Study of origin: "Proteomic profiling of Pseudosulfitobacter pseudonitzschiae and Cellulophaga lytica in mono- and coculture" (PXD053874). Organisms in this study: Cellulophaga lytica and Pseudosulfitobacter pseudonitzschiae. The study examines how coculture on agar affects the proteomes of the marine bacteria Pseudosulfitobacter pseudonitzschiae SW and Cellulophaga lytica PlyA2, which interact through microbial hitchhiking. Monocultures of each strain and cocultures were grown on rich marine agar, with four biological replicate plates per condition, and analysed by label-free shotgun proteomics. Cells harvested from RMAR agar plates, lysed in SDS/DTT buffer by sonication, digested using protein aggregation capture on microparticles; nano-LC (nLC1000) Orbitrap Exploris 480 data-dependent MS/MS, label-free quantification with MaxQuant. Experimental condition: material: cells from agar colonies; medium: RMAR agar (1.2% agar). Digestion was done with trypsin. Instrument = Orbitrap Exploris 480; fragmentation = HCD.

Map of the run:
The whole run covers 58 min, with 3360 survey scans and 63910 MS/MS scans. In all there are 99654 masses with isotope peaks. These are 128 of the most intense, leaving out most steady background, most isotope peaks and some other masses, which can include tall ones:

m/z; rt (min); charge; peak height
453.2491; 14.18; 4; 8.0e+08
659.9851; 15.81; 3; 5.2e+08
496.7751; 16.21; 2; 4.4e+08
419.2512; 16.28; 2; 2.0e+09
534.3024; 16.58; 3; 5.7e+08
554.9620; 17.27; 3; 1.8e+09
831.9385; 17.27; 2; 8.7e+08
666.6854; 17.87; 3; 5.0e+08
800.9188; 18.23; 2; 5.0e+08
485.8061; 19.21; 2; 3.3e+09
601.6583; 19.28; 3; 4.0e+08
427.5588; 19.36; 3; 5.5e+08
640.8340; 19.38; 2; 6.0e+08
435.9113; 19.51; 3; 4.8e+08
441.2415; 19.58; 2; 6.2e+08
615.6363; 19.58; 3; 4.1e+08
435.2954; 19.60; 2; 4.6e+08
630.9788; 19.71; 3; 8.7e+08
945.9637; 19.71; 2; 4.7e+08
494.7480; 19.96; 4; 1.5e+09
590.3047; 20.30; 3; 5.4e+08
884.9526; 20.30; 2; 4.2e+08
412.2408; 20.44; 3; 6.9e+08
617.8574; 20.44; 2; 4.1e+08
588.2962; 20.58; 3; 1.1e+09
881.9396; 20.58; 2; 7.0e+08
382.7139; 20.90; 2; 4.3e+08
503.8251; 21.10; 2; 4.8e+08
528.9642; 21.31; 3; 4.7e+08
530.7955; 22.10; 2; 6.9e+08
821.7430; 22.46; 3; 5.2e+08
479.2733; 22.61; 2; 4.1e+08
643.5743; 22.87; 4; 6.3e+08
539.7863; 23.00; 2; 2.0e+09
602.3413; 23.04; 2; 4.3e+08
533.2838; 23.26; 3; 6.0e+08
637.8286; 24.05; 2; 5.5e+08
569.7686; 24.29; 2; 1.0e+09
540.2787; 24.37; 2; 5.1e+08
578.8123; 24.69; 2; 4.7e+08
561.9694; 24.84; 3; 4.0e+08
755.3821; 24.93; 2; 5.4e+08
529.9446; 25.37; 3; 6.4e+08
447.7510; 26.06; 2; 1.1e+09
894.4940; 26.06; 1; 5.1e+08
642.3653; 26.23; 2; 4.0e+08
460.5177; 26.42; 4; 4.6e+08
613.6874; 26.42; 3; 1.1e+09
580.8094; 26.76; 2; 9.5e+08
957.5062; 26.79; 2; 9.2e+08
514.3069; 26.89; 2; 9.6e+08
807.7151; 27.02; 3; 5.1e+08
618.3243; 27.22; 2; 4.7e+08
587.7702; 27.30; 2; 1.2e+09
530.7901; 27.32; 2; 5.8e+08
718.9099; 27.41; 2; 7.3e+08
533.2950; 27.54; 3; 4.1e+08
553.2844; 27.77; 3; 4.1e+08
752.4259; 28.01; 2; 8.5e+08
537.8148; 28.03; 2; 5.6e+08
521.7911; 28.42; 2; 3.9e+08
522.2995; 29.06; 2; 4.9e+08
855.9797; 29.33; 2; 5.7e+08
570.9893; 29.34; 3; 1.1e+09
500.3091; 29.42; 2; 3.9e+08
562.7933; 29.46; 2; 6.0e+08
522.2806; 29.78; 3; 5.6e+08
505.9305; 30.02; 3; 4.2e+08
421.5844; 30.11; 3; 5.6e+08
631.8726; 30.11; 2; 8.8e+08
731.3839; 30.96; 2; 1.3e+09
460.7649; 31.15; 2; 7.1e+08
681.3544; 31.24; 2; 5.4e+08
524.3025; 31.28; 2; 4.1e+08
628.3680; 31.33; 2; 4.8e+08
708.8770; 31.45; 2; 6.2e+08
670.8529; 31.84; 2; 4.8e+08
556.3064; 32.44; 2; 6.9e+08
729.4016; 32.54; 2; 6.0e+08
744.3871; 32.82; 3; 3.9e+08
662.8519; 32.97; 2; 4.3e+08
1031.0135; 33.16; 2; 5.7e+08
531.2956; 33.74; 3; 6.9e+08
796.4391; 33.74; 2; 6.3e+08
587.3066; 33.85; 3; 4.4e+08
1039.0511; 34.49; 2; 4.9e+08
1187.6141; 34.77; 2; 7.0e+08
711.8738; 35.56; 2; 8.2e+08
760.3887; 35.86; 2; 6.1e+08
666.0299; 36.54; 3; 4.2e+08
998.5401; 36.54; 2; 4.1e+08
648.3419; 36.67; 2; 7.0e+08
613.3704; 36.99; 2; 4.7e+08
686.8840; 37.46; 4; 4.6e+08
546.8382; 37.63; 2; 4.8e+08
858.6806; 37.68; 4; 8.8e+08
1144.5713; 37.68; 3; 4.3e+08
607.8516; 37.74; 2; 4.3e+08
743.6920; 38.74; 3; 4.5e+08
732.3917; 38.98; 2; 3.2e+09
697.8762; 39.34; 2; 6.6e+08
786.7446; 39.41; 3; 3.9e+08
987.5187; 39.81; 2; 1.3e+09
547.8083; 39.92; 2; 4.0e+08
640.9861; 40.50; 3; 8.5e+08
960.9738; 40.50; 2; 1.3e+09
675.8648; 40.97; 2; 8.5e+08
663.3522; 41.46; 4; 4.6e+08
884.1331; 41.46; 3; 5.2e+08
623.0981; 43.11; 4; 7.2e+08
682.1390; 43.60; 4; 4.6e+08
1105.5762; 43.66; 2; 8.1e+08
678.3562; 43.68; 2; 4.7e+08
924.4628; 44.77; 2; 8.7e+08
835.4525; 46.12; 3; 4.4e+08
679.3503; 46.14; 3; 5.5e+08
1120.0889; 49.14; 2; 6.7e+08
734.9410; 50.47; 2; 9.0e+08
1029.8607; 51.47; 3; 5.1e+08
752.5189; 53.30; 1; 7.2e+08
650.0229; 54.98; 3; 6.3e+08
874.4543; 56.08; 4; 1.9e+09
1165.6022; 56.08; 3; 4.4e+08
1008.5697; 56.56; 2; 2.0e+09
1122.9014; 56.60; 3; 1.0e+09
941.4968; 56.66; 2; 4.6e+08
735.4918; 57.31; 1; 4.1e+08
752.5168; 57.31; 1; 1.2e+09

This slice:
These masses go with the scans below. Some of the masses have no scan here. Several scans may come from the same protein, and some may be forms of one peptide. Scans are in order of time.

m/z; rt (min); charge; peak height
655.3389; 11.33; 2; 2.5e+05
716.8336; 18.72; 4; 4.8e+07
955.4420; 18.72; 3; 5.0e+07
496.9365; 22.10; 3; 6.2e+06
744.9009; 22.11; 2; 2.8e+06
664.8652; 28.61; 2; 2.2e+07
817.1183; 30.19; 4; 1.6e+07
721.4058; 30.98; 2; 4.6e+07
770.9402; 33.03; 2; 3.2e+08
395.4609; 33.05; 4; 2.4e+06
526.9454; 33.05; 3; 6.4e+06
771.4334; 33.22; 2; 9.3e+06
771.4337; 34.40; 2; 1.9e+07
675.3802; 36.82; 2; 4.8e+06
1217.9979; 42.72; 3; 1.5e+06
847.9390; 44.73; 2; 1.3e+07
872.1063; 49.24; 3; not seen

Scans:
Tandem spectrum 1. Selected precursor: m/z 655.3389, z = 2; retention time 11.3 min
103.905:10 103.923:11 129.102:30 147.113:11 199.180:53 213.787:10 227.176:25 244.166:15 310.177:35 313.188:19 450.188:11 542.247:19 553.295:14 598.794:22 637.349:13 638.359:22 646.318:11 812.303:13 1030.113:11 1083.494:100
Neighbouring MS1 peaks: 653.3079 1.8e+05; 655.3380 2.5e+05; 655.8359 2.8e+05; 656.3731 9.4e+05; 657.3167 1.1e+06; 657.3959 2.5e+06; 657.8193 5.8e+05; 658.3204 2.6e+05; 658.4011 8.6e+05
Annotation:
147.11 → y1 +K
310.18 → y2 +Y
553.30 → y4 +KD
1083.49 → y9
542.25 → y9(2+)
598.79 → y10(2+) +I
227.18 → b2 +II
129.10 → y1-18
199.18 → a2
Candidates, best first:
1) IISANEEKDYK	probable

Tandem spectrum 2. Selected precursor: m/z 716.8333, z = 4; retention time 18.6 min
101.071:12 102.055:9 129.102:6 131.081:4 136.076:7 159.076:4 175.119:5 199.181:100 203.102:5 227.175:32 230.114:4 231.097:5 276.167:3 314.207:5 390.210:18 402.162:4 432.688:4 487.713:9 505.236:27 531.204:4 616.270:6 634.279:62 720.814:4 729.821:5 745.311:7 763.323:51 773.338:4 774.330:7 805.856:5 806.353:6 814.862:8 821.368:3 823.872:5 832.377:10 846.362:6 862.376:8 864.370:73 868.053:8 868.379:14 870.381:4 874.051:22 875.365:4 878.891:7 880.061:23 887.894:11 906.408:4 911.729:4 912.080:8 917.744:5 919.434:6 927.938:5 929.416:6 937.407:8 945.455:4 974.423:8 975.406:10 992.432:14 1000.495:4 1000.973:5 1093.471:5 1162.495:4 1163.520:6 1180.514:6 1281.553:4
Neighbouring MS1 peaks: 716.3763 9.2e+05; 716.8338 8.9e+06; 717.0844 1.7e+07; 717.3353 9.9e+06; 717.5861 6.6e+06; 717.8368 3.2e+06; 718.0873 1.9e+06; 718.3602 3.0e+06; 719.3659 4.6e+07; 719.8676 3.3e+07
Annotation:
175.12 → y1 +R
276.17 → y2 +T
390.21 → y3 +N
505.24 → y4 +D
634.28 → y5 +E
763.32 → y6 +E
864.37 → y7 +T
432.69 → y7(2+)
992.43 → y8 +Q
1093.47 → y9 +T
1180.51 → y10 +S
1281.55 → y11 +T
917.74 → y23(3+)
227.18 → b2 +II
314.21 → b3 +S
1000.50 → b9
1000.97 → b17(2+)
616.27 → y5-18
745.31 → y6-18
846.36 → y7-18
974.42 → y8-18
975.41 → y8-17
487.71 → y8-18(2+)
1162.50 → y10-18
927.94 → b16-18(2+)
199.18 → a2
131.08 → int. SA-28
159.08 → int. SA
203.10 → int. TE-28
230.11 → int. TQ
231.10 → int. TE
402.16 → int. SANE
101.07 → Q immonium
102.06 → E immonium
136.08 → Y immonium
Candidates, best first:
1) IISANEEKDYKEYTSTQTEEDNTR	secure

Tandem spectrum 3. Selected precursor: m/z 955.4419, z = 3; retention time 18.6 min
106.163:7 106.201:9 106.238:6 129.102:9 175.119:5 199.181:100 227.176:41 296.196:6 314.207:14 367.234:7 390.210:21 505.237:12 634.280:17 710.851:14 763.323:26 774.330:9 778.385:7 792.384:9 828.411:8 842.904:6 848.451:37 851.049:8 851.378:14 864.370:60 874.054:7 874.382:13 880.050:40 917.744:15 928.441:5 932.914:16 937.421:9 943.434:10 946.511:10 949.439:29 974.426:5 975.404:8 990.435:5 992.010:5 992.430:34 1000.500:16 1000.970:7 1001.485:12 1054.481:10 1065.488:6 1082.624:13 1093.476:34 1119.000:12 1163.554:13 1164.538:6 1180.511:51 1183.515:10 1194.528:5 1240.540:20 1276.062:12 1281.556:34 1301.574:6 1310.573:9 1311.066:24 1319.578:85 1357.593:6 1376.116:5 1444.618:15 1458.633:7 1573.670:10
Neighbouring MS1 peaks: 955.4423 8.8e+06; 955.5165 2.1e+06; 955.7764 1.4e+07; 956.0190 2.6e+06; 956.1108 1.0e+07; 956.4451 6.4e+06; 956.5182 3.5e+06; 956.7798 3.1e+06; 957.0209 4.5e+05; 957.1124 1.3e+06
Same neutral mass as scan 2, in a different charge state and at about the same time. Recurring here: scan 2's y5, y6, y7, y8, y9, y10, y11 and y23(3+).
Annotation:
175.12 → y1 +R
390.21 → y3 +NT
505.24 → y4 +D
634.28 → y5 +E
763.32 → y6 +E
864.37 → y7 +T
992.43 → y8 +Q
1093.48 → y9 +T
1180.51 → y10 +S
1281.56 → y11 +T
1444.62 → y12 +Y
1573.67 → y13 +E
851.38 → y14(2+) +K
932.91 → y15(2+) +Y
990.44 → y16(2+) +D
1054.48 → y17(2+) +K
1119.00 → y18(2+) +E
1183.52 → y19(2+) +E
1240.54 → y20(2+) +N
1276.06 → y21(2+) +A
1319.58 → y22(2+) +S
880.05 → y22(3+)
1376.12 → y23(2+) +I
917.74 → y23(3+)
227.18 → b2 +II
314.21 → b3 +S
1000.50 → b9
1163.55 → b10 +Y
710.85 → b12(2+) +KE
792.38 → b13(2+) +Y
842.90 → b14(2+) +T
1000.97 → b17(2+) +STQ
974.43 → y8-18
975.40 → y8-17
1310.57 → y22-18(2+)
1311.07 → y22-17(2+)
296.20 → b3-18
367.23 → b4-18
928.44 → b16-17(2+)
199.18 → a2
949.44 → precursor-18(3+)
Candidates, best first:
1) IISANEEKDYKEYTSTQTEEDNTR	secure

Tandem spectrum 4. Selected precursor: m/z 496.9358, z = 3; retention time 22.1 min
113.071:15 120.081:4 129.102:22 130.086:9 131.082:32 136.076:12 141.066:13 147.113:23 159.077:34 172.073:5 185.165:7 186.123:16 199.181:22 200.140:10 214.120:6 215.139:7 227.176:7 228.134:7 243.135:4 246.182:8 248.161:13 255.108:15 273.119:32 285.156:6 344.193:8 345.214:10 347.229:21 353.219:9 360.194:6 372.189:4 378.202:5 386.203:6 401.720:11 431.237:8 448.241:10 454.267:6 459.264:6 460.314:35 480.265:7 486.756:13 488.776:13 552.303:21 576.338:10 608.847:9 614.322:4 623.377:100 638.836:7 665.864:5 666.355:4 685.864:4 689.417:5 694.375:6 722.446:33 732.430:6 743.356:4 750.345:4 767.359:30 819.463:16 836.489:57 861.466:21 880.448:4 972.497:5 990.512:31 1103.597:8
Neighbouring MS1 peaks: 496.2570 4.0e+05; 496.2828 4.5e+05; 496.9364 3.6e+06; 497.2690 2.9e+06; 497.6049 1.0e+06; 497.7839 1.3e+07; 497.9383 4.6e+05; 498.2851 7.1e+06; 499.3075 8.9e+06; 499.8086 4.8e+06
Annotation:
147.11 → y1 +K
248.16 → y2 +T
448.24 → y4 +AE
576.34 → y5 +K
689.42 → y6 +I
345.21 → y6(2+)
861.47 → y8 +GD
431.24 → y8(2+)
990.51 → y9 +E
1103.60 → y10 +I
552.30 → y10(2+)
608.85 → y11(2+) +L
665.86 → y12(2+) +N
694.38 → y13(2+) +G
159.08 → b2 +TG
273.12 → b3 +N
386.20 → b4 +L
129.10 → y1-18
130.09 → y1-17
972.50 → y9-18
486.76 → y9-18(2+)
685.86 → y13-17(2+)
141.07 → b2-18
255.11 → b3-18
131.08 → a2
285.16 → int. GNL
Candidates, best first:
1) TGNLIEGDIKAETK	secure
Probably co-isolated: GTNVYLTVK [z=2] - y2 246.18, y3 347.23, b4 372.19, y4 460.31, y5 623.38, y6 722.45, y7 836.49

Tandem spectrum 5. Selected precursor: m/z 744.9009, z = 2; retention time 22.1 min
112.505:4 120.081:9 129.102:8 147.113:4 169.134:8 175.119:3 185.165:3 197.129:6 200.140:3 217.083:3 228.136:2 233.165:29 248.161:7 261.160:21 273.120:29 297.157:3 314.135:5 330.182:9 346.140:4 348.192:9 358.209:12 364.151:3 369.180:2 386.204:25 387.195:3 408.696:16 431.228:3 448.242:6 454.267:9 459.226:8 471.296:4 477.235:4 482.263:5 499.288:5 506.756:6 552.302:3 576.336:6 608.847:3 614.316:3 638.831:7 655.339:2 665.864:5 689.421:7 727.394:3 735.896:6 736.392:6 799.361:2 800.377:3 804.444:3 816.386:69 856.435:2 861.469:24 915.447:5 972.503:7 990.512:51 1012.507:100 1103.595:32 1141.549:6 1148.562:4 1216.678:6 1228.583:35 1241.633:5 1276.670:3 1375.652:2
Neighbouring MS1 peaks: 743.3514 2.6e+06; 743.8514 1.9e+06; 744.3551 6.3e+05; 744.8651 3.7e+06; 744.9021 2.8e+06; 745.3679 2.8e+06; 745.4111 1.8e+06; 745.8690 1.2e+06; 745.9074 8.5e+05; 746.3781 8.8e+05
Same neutral mass as scan 4, in a different charge state and at about the same time. Shared peaks include that scan's y5, y6, y8, y9, y10, y10(2+), y11(2+) and y12(2+).
Annotation:
147.11 → y1 +K
248.16 → y2 +T
448.24 → y4 +AE
576.34 → y5 +K
689.42 → y6 +I
804.44 → y7 +D
861.47 → y8 +G
990.51 → y9 +E
1103.60 → y10 +I
552.30 → y10(2+)
1216.68 → y11 +L
608.85 → y11(2+)
665.86 → y12(2+) +N
273.12 → b3 +TGN
386.20 → b4 +L
499.29 → b5 +I
800.38 → b8 +EGD
1241.63 → b12
129.10 → y1-18
972.50 → y9-18
369.18 → b4-17
482.26 → b5-17
358.21 → a4
471.30 → a5
735.90 → precursor-18(2+)
736.39 → precursor-17(2+)
Candidates, best first:
1) TGNLIEGDIKAETK	secure
Probably co-isolated: IFSEPVPANETER [z=2] - y1 175.12, b2 261.16, b3 348.19, b4 477.24, y7 816.39, y8 915.45, y9 1012.51, y10 1141.55, y11 1228.58, y12 1375.65

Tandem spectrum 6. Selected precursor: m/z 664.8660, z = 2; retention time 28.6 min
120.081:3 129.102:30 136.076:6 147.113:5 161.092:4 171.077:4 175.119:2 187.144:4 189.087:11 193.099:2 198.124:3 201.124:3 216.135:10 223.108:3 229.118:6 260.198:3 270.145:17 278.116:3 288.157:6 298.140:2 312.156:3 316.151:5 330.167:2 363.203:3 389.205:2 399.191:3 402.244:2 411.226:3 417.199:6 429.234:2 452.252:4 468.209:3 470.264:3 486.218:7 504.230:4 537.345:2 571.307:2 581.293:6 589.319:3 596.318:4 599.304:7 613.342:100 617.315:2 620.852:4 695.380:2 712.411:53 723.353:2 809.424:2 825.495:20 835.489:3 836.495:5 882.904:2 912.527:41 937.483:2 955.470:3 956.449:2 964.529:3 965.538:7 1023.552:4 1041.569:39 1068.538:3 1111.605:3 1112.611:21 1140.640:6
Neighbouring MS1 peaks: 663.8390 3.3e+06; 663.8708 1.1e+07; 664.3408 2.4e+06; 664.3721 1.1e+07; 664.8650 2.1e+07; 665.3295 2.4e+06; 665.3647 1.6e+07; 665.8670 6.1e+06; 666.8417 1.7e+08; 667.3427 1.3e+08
Annotation:
175.12 → y1 +R
402.24 → y4 +GLG
613.34 → y6 +PN
712.41 → y7 +V
825.50 → y8 +I
912.53 → y9 +S
1041.57 → y10 +E
1140.64 → y11 +V
189.09 → b2 +TS
288.16 → b3 +V
417.20 → b4 +E
504.23 → b5 +S
617.32 → b6 +I
596.32 → y6-17
695.38 → y7-17
1023.55 → y10-18
171.08 → b2-18
270.15 → b3-18
399.19 → b4-18
486.22 → b5-18
599.30 → b6-18
161.09 → a2
389.21 → a4
589.32 → a6
201.12 → int. SI
229.12 → int. VE
298.14 → int. SVE-18
312.16 → int. ESI-18
316.15 → int. SVE
330.17 → int. ESI
429.23 → int. VESI
Candidates, best first:
1) TSVESIVPNGLGR	secure

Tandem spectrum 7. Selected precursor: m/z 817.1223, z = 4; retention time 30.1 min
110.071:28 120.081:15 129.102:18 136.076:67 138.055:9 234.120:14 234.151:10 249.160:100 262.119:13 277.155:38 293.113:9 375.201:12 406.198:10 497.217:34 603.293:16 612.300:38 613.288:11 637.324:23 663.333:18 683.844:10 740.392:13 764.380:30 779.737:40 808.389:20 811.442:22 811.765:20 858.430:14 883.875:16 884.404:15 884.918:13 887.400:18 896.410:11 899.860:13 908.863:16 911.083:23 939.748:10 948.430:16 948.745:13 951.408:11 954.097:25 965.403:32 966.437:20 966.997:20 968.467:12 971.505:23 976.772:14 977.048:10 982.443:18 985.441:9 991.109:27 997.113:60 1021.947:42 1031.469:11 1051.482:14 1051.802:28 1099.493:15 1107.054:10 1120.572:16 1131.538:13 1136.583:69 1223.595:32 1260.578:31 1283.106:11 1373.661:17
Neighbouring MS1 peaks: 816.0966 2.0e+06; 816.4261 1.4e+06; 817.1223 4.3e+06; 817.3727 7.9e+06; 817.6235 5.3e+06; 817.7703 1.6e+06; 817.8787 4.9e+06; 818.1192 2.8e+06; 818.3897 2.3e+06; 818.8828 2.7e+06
Annotation: -
Candidates, best first: not identified

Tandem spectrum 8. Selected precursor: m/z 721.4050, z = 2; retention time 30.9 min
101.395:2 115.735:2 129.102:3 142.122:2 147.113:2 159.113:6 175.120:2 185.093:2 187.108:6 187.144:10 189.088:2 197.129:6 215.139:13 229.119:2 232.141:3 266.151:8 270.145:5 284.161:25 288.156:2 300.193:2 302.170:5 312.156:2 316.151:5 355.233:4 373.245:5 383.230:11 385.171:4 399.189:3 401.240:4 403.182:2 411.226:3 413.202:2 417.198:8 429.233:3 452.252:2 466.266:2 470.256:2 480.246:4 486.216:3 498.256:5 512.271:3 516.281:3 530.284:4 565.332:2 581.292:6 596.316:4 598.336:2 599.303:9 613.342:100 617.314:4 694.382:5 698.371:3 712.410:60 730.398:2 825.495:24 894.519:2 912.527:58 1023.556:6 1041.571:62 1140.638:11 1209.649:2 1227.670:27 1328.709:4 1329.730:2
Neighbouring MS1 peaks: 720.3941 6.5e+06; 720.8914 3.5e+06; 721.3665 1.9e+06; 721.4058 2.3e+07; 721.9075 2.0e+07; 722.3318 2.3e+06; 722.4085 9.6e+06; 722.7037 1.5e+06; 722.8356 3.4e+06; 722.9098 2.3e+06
Compared with scan 6, the neutral mass is about 113.08 Da heavier. Shared peaks include scan 6's y1, y6, y7, y8, y9, y10 and y11. Moved by the same mass: scan 6's b2 to 302.17 (b3 here), b3 to 401.24 (b4 here), b4 to 530.28 (b5 here), b5 to 617.31 (b6 here), b6 to 730.40 (b7 here).
Annotation:
175.12 → y1 +R
232.14 → y2 +G
613.34 → y6
712.41 → y7 +V
825.50 → y8 +I
912.53 → y9 +S
1041.57 → y10 +E
1140.64 → y11 +V
1227.67 → y12 +S
1328.71 → y13 +T
215.14 → b2 +IT
302.17 → b3 +S
401.24 → b4 +V
530.28 → b5 +E
617.31 → b6 +S
730.40 → b7 +I
596.32 → y6-17
894.52 → y9-18
1209.65 → y12-18
197.13 → b2-18
284.16 → b3-18
383.23 → b4-18
512.27 → b5-18
599.30 → b6-18
187.14 → a2
373.25 → a4
159.11 → int. SV-28
187.11 → int. SV
189.09 → int. TS
229.12 → int. VE
270.15 → int. TSV-18
288.16 → int. TSV
300.19 → int. SIV
316.15 → int. SVE
403.18 → int. SVES
417.20 → int. TSVE
429.23 → int. VESI
Candidates, best first:
1) ITSVESIVPNGLGR	secure

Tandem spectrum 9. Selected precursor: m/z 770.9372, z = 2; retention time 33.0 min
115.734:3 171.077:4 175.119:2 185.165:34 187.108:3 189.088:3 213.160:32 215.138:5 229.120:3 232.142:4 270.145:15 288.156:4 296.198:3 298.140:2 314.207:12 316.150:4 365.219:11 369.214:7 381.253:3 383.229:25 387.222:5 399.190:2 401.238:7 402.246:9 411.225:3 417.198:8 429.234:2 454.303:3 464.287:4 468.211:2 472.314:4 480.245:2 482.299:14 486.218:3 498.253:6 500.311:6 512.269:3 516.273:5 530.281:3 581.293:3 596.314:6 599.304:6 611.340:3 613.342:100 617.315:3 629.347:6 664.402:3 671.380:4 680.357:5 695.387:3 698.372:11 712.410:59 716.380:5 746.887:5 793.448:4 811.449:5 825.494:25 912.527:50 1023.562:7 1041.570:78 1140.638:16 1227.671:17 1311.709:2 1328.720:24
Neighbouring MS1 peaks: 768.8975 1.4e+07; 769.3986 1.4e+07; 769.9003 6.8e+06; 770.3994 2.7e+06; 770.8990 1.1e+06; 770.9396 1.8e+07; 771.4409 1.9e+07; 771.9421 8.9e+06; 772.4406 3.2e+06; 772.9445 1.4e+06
Relative to scan 8, this peptide measures about 99.06 Da heavier. The peaks in common include scan 8's y6, y7, y8, y9, y10, y11, y12 and y13. Shifted by that mass: that scan's b2 to 314.21 (b3 here), b3 to 401.24 (b4 here), b4 to 500.31 (b5 here), b5 to 629.35 (b6 here), b6 to 716.38 (b7 here).
Annotation:
175.12 → y1 +R
232.14 → y2 +G
402.25 → y4 +GL
613.34 → y6 +PN
712.41 → y7 +V
825.49 → y8 +I
912.53 → y9 +S
1041.57 → y10 +E
1140.64 → y11 +V
1227.67 → y12 +S
1328.72 → y13 +T
213.16 → b2 +VI
314.21 → b3 +T
401.24 → b4 +S
500.31 → b5 +V
629.35 → b6 +E
716.38 → b7 +S
596.31 → y6-17
695.39 → y7-17
1023.56 → y10-18
296.20 → b3-18
383.23 → b4-18
482.30 → b5-18
611.34 → b6-18
698.37 → b7-18
811.45 → b8-18
185.17 → a2
472.31 → a5
171.08 → int. TS-18
187.11 → int. SV
189.09 → int. TS
215.14 → int. IT
229.12 → int. VE
270.15 → int. TSV-18
288.16 → int. TSV
298.14 → int. SVE-18
316.15 → int. SVE
417.20 → int. TSVE
429.23 → int. VESI
Candidates, best first:
1) VITSVESIVPNGLGR	secure

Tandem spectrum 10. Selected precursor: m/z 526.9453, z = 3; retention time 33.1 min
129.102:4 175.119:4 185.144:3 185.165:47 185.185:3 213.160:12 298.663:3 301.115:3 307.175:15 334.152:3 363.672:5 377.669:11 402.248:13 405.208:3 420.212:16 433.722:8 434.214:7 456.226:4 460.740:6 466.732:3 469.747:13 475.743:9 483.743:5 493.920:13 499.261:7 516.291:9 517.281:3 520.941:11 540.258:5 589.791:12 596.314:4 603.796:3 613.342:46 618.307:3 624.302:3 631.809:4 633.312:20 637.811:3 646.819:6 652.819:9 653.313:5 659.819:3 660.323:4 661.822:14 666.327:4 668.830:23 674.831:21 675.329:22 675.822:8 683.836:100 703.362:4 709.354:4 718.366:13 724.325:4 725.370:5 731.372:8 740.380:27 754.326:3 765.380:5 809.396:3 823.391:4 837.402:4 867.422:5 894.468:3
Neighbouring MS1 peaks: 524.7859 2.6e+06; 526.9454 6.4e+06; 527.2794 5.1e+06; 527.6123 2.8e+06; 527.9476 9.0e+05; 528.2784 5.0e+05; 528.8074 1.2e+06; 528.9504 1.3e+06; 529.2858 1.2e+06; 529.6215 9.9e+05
Compared with scan 9, this peptide measures about 37.95 Da heavier. The peaks in common include that scan's b2, y1, y4 and y6. Moved by the same mass: that scan's b7 to 754.33.
Annotation:
175.12 → y1 +R
402.25 → y4 +GLG
516.29 → y5 +N
613.34 → y6 +P
307.18 → y6(2+)
540.26 → y10(2+)
589.79 → y11(2+) +V
633.31 → y12(2+) +S
683.84 → y13(2+) +T
456.23 → y13(3+)
740.38 → y14(2+) +I
493.92 → y14(3+)
213.16 → b2 +VI
754.33 → b7
867.42 → b8 +I
499.26 → y5-17
596.31 → y6-17
298.66 → y6-17(2+)
624.30 → y12-18(2+)
674.83 → y13-18(2+)
675.33 → y13-17(2+)
731.37 → y14-18(2+)
185.17 → a2
520.94 → precursor-18(3+)
Candidates, best first:
1) VITSVESIVPNGLGR with a calcium ion in place of two protons (+37.947 Da); the site is not settled	probable

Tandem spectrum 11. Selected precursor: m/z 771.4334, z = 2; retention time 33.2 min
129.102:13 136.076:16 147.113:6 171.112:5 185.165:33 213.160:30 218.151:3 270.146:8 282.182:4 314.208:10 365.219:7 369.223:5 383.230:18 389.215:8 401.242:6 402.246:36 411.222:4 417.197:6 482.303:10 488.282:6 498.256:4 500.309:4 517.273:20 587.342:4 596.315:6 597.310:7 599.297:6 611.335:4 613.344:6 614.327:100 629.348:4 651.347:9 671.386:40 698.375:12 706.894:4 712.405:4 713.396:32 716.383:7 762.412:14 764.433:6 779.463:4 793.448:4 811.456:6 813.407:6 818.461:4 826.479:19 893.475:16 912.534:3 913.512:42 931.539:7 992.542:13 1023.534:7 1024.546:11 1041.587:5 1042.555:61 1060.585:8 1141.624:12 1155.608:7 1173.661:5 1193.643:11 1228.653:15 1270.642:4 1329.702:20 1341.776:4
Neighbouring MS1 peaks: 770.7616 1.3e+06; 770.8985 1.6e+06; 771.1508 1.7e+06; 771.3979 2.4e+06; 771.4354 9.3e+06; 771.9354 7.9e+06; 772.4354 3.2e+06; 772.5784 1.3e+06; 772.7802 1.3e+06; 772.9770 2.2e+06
Relative to scan 9, this peptide measures about 0.99 Da heavier. Shared peaks include scan 9's b2, b3, b4, b5, b6, b7 and y4. Moved by the same mass: scan 9's y6 to 614.33, y7 to 713.40, y8 to 826.48, y9 to 913.51, y10 to 1042.56.
Annotation:
402.25 → y4
517.27 → y5 +N(deam)
614.33 → y6 +P
713.40 → y7 +V
826.48 → y8 +I
913.51 → y9 +S
1042.56 → y10 +E
1141.62 → y11 +V
1228.65 → y12 +S
1329.70 → y13 +T
213.16 → b2 +VI
314.21 → b3 +T
401.24 → b4 +S
500.31 → b5 +V
629.35 → b6 +E
716.38 → b7 +S
1024.55 → y10-18
383.23 → b4-18
482.30 → b5-18
611.34 → b6-18
698.38 → b7-18
811.46 → b8-18
185.17 → a2
171.11 → int. GL
417.20 → int. TSVE
Candidates, best first:
1) VITSVESIVPN(deam)GLGR	secure

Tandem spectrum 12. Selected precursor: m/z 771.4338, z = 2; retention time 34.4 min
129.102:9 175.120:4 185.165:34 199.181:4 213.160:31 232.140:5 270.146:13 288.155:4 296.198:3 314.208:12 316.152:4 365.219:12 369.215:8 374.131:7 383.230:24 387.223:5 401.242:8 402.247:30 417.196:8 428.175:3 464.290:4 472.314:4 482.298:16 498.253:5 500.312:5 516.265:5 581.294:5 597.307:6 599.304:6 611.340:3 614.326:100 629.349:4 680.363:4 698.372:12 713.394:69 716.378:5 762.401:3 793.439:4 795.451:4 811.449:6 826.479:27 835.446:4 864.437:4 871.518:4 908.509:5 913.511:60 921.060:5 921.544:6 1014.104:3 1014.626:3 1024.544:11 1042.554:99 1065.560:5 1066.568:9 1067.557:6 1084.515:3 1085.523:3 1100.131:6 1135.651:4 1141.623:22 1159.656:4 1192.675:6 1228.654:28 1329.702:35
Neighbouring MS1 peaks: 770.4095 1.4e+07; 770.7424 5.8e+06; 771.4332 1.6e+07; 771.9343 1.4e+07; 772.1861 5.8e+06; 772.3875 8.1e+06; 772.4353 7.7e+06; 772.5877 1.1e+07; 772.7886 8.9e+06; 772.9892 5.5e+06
Same precursor as scan 11. Shared peaks include scan 11's y6, y7, y8, y9, y10, y11, y12 and y13.
Annotation:
175.12 → y1 +R
232.14 → y2 +G
402.25 → y4 +GL
614.33 → y6 +PN(deam)
713.39 → y7 +V
826.48 → y8 +I
913.51 → y9 +S
1042.55 → y10 +E
1141.62 → y11 +V
1228.65 → y12 +S
1329.70 → y13 +T
213.16 → b2 +VI
314.21 → b3 +T
401.24 → b4 +S
500.31 → b5 +V
629.35 → b6 +E
716.38 → b7 +S
1024.54 → y10-18
296.20 → b3-18
383.23 → b4-18
482.30 → b5-18
611.34 → b6-18
698.37 → b7-18
811.45 → b8-18
185.17 → a2
472.31 → a5
270.15 → int. TSV-18
288.16 → int. TSV
316.15 → int. SVE
417.20 → int. TSVE
Candidates, best first:
1) VITSVESIVPN(deam)GLGR	secure

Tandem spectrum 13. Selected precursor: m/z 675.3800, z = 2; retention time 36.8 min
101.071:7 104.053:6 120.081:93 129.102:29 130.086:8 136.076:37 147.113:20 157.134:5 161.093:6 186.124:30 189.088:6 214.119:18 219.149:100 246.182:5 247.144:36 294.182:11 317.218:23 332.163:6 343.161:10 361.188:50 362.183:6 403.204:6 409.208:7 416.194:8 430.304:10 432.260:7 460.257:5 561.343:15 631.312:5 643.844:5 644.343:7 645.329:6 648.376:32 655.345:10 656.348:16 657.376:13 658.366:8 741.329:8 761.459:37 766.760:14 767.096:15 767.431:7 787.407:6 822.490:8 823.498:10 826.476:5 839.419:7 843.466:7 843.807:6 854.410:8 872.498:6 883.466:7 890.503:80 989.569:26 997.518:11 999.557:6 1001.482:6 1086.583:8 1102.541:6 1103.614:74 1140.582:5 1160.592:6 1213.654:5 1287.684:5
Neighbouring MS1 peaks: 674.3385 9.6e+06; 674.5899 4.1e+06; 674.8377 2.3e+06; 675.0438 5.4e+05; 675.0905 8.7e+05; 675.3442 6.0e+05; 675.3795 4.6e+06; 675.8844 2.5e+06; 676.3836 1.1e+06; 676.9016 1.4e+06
Annotation:
147.11 → y1 +K
246.18 → y2 +V
317.22 → y3 +A
430.30 → y4 +I
561.34 → y5 +M
648.38 → y6 +S
761.46 → y7 +I
890.50 → y8 +E
989.57 → y9 +V
1103.61 → y10 +N
247.14 → b2 +FV
361.19 → b3 +N
460.26 → b4 +V
129.10 → y1-18
130.09 → y1-17
872.50 → y8-18
219.15 → a2
432.26 → a4
186.12 → int. VN-28
214.12 → int. VN
332.16 → int. ISM
343.16 → int. NVE
403.20 → int. SMIA
104.05 → M immonium
120.08 → F immonium
Candidates, best first:
1) FVNVEISMIAVK	secure

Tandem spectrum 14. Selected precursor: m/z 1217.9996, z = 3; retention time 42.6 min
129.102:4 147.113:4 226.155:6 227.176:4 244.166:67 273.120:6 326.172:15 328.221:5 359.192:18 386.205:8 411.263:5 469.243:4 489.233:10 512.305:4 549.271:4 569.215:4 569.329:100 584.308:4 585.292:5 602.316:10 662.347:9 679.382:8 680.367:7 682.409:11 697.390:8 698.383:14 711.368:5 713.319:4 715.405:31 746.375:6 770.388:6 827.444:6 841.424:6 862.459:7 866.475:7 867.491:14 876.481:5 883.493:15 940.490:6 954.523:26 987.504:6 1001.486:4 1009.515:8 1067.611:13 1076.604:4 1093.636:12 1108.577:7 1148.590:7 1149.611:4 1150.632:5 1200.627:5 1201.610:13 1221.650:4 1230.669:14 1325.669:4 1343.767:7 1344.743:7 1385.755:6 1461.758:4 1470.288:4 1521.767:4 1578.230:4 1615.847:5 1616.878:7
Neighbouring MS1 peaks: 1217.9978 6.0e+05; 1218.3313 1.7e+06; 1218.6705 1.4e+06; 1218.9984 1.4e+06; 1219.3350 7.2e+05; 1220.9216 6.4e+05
Annotation:
147.11 → y1 +K
244.17 → y2 +P
359.19 → y3 +D
569.33 → y5 +PI
682.41 → y6 +I
867.49 → y8 +GQ
954.52 → y9 +S
1067.61 → y10 +I
1230.67 → y11 +Y
1343.77 → y12 +L
1615.85 → y15 +GNT
227.18 → b2 +II
328.22 → b3 +T
715.41 → b7
883.49 → b9 +PA
1093.64 → b11 +PI
1150.63 → b12 +G
129.10 → y1-18
226.16 → y2-18
411.26 → b4-18
512.31 → b5-18
697.39 → b7-18
698.38 → b7-17
866.48 → b9-17
1076.60 → b11-17
273.12 → int. TGN
326.17 → int. PID
386.21 → int. LTGN
Candidates, best first:
1) IITTTNAPAPIGPYNQAVLTGNTLYISGQIPIDPK	secure

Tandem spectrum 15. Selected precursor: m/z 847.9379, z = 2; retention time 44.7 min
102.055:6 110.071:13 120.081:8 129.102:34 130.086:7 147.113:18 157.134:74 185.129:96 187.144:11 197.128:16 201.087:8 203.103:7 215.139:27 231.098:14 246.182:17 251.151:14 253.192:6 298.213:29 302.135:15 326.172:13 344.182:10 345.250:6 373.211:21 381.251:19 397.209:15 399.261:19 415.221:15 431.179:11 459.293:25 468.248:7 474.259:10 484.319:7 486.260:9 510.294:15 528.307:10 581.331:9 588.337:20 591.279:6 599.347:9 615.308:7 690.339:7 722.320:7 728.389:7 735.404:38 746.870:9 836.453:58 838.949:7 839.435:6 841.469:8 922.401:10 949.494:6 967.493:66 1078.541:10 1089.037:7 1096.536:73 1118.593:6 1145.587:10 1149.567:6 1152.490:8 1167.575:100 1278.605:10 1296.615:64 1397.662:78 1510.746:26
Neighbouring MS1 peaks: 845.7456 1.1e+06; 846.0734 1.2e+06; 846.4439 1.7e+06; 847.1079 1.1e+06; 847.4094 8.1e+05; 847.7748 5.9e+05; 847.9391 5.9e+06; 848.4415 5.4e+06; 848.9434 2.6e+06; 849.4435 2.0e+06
Annotation:
147.11 → y1 +K
246.18 → y2 +V
345.25 → y3 +V
459.29 → y4 +N
588.34 → y5 +E
735.40 → y6 +F
836.45 → y7 +T
967.49 → y8 +M
1096.54 → y9 +E
1167.58 → y10 +A
1296.62 → y11 +E
1397.66 → y12 +T
1510.75 → y13 +L
185.13 → b2 +AI
298.21 → b3 +L
399.26 → b4 +T
528.31 → b5 +E
728.39 → b7 +AE
129.10 → y1-18
130.09 → y1-17
1149.57 → y10-18
1278.61 → y11-18
746.87 → y13-18(2+)
381.25 → b4-18
510.29 → b5-18
581.33 → b6-18
157.13 → a2
187.14 → int. LT-28
197.13 → int. LT-18
201.09 → int. EA
203.10 → int. TE-28
215.14 → int. LT
231.10 → int. TE
302.14 → int. TEA
326.17 → int. LTE-18
344.18 → int. LTE
415.22 → int. LTEA
431.18 → int. TEAE
102.06 → E immonium
120.08 → F immonium
Candidates, best first:
1) AILTEAEMTFENVVK	secure

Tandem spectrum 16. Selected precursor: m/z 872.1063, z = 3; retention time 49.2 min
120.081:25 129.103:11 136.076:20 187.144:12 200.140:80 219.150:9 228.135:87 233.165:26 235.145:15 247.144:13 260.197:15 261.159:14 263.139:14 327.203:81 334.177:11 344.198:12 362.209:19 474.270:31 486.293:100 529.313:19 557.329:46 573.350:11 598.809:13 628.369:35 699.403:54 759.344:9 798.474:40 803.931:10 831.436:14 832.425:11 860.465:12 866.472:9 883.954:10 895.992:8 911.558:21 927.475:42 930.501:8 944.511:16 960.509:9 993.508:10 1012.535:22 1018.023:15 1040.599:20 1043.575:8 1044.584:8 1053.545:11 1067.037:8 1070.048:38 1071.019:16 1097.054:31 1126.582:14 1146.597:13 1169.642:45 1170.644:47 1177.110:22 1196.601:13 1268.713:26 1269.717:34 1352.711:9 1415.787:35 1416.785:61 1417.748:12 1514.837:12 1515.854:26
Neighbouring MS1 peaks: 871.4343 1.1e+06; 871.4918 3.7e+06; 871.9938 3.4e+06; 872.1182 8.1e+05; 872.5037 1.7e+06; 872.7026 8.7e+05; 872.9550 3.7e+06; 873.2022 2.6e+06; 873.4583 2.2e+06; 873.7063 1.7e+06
Annotation: -
Candidates, best first: unassigned
A peptide near this m/z would explain some peaks: NIVFVEELVAAAPEIK [z=2] - b2 228.14, y2 260.20, b3 327.20, b4 474.27, y4 486.29, y5 557.33, y6 628.37, y7 699.40, y8 798.47, y9 911.56, b8 944.51, y10 1040.60, b9 1043.58, y11 1169.64, y12 1268.71, y13 1415.79, y14 1514.84

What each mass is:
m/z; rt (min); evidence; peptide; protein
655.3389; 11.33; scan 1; IISANEEKDYK; DUF4177 domain-containing protein (F0RDP8)
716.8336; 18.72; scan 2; IISANEEKDYKEYTSTQTEEDNTR; DUF4177 domain-containing protein (F0RDP8)
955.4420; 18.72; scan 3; IISANEEKDYKEYTSTQTEEDNTR; DUF4177 domain-containing protein (F0RDP8)
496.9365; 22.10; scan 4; TGNLIEGDIKAETK; Endoribonuclease L-PSP (F0R9S2)
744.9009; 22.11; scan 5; TGNLIEGDIKAETK; Endoribonuclease L-PSP (F0R9S2)
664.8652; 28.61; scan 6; TSVESIVPNGLGR; DUF4177 domain-containing protein (F0RDP8)
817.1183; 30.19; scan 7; not assigned; -
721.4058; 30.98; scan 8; ITSVESIVPNGLGR; DUF4177 domain-containing protein (F0RDP8)
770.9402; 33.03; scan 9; VITSVESIVPNGLGR; DUF4177 domain-containing protein (F0RDP8)
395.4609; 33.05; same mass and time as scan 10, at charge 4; VITSVESIVPNGLGR with a calcium ion in place of two protons (+37.947 Da); the site is not settled; DUF4177 domain-containing protein (F0RDP8)
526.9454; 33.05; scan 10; VITSVESIVPNGLGR plus a calcium ion in place of two protons (+37.947 Da), site not determined; DUF4177 domain-containing protein (F0RDP8)
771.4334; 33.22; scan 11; VITSVESIVPN(deam)GLGR; DUF4177 domain-containing protein (F0RDP8)
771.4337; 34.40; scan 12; VITSVESIVPN(deam)GLGR; DUF4177 domain-containing protein (F0RDP8)
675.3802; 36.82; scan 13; FVNVEISMIAVK; Endoribonuclease L-PSP (F0R9S2)
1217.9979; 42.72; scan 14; IITTTNAPAPIGPYNQAVLTGNTLYISGQIPIDPK; Endoribonuclease L-PSP (F0R9S2)
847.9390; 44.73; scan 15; AILTEAEMTFENVVK; Endoribonuclease L-PSP (F0R9S2)
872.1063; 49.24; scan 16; not assigned; -

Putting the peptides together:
- Scans 1, 2, 3, 6, 8, 9, 10, 11 and 12: 5 peptides of DUF4177 domain-containing protein (Celly_1987, F0RDP8). These scans cover residues 25-39 and 42-65 of its 147 residues.
- Scans 4, 5, 13, 14 and 15: 4 peptides of Endoribonuclease L-PSP (Celly_2600, F0R9S2). These scans cover residues 4-52, 60-74 and 115-126 of its 126 residues.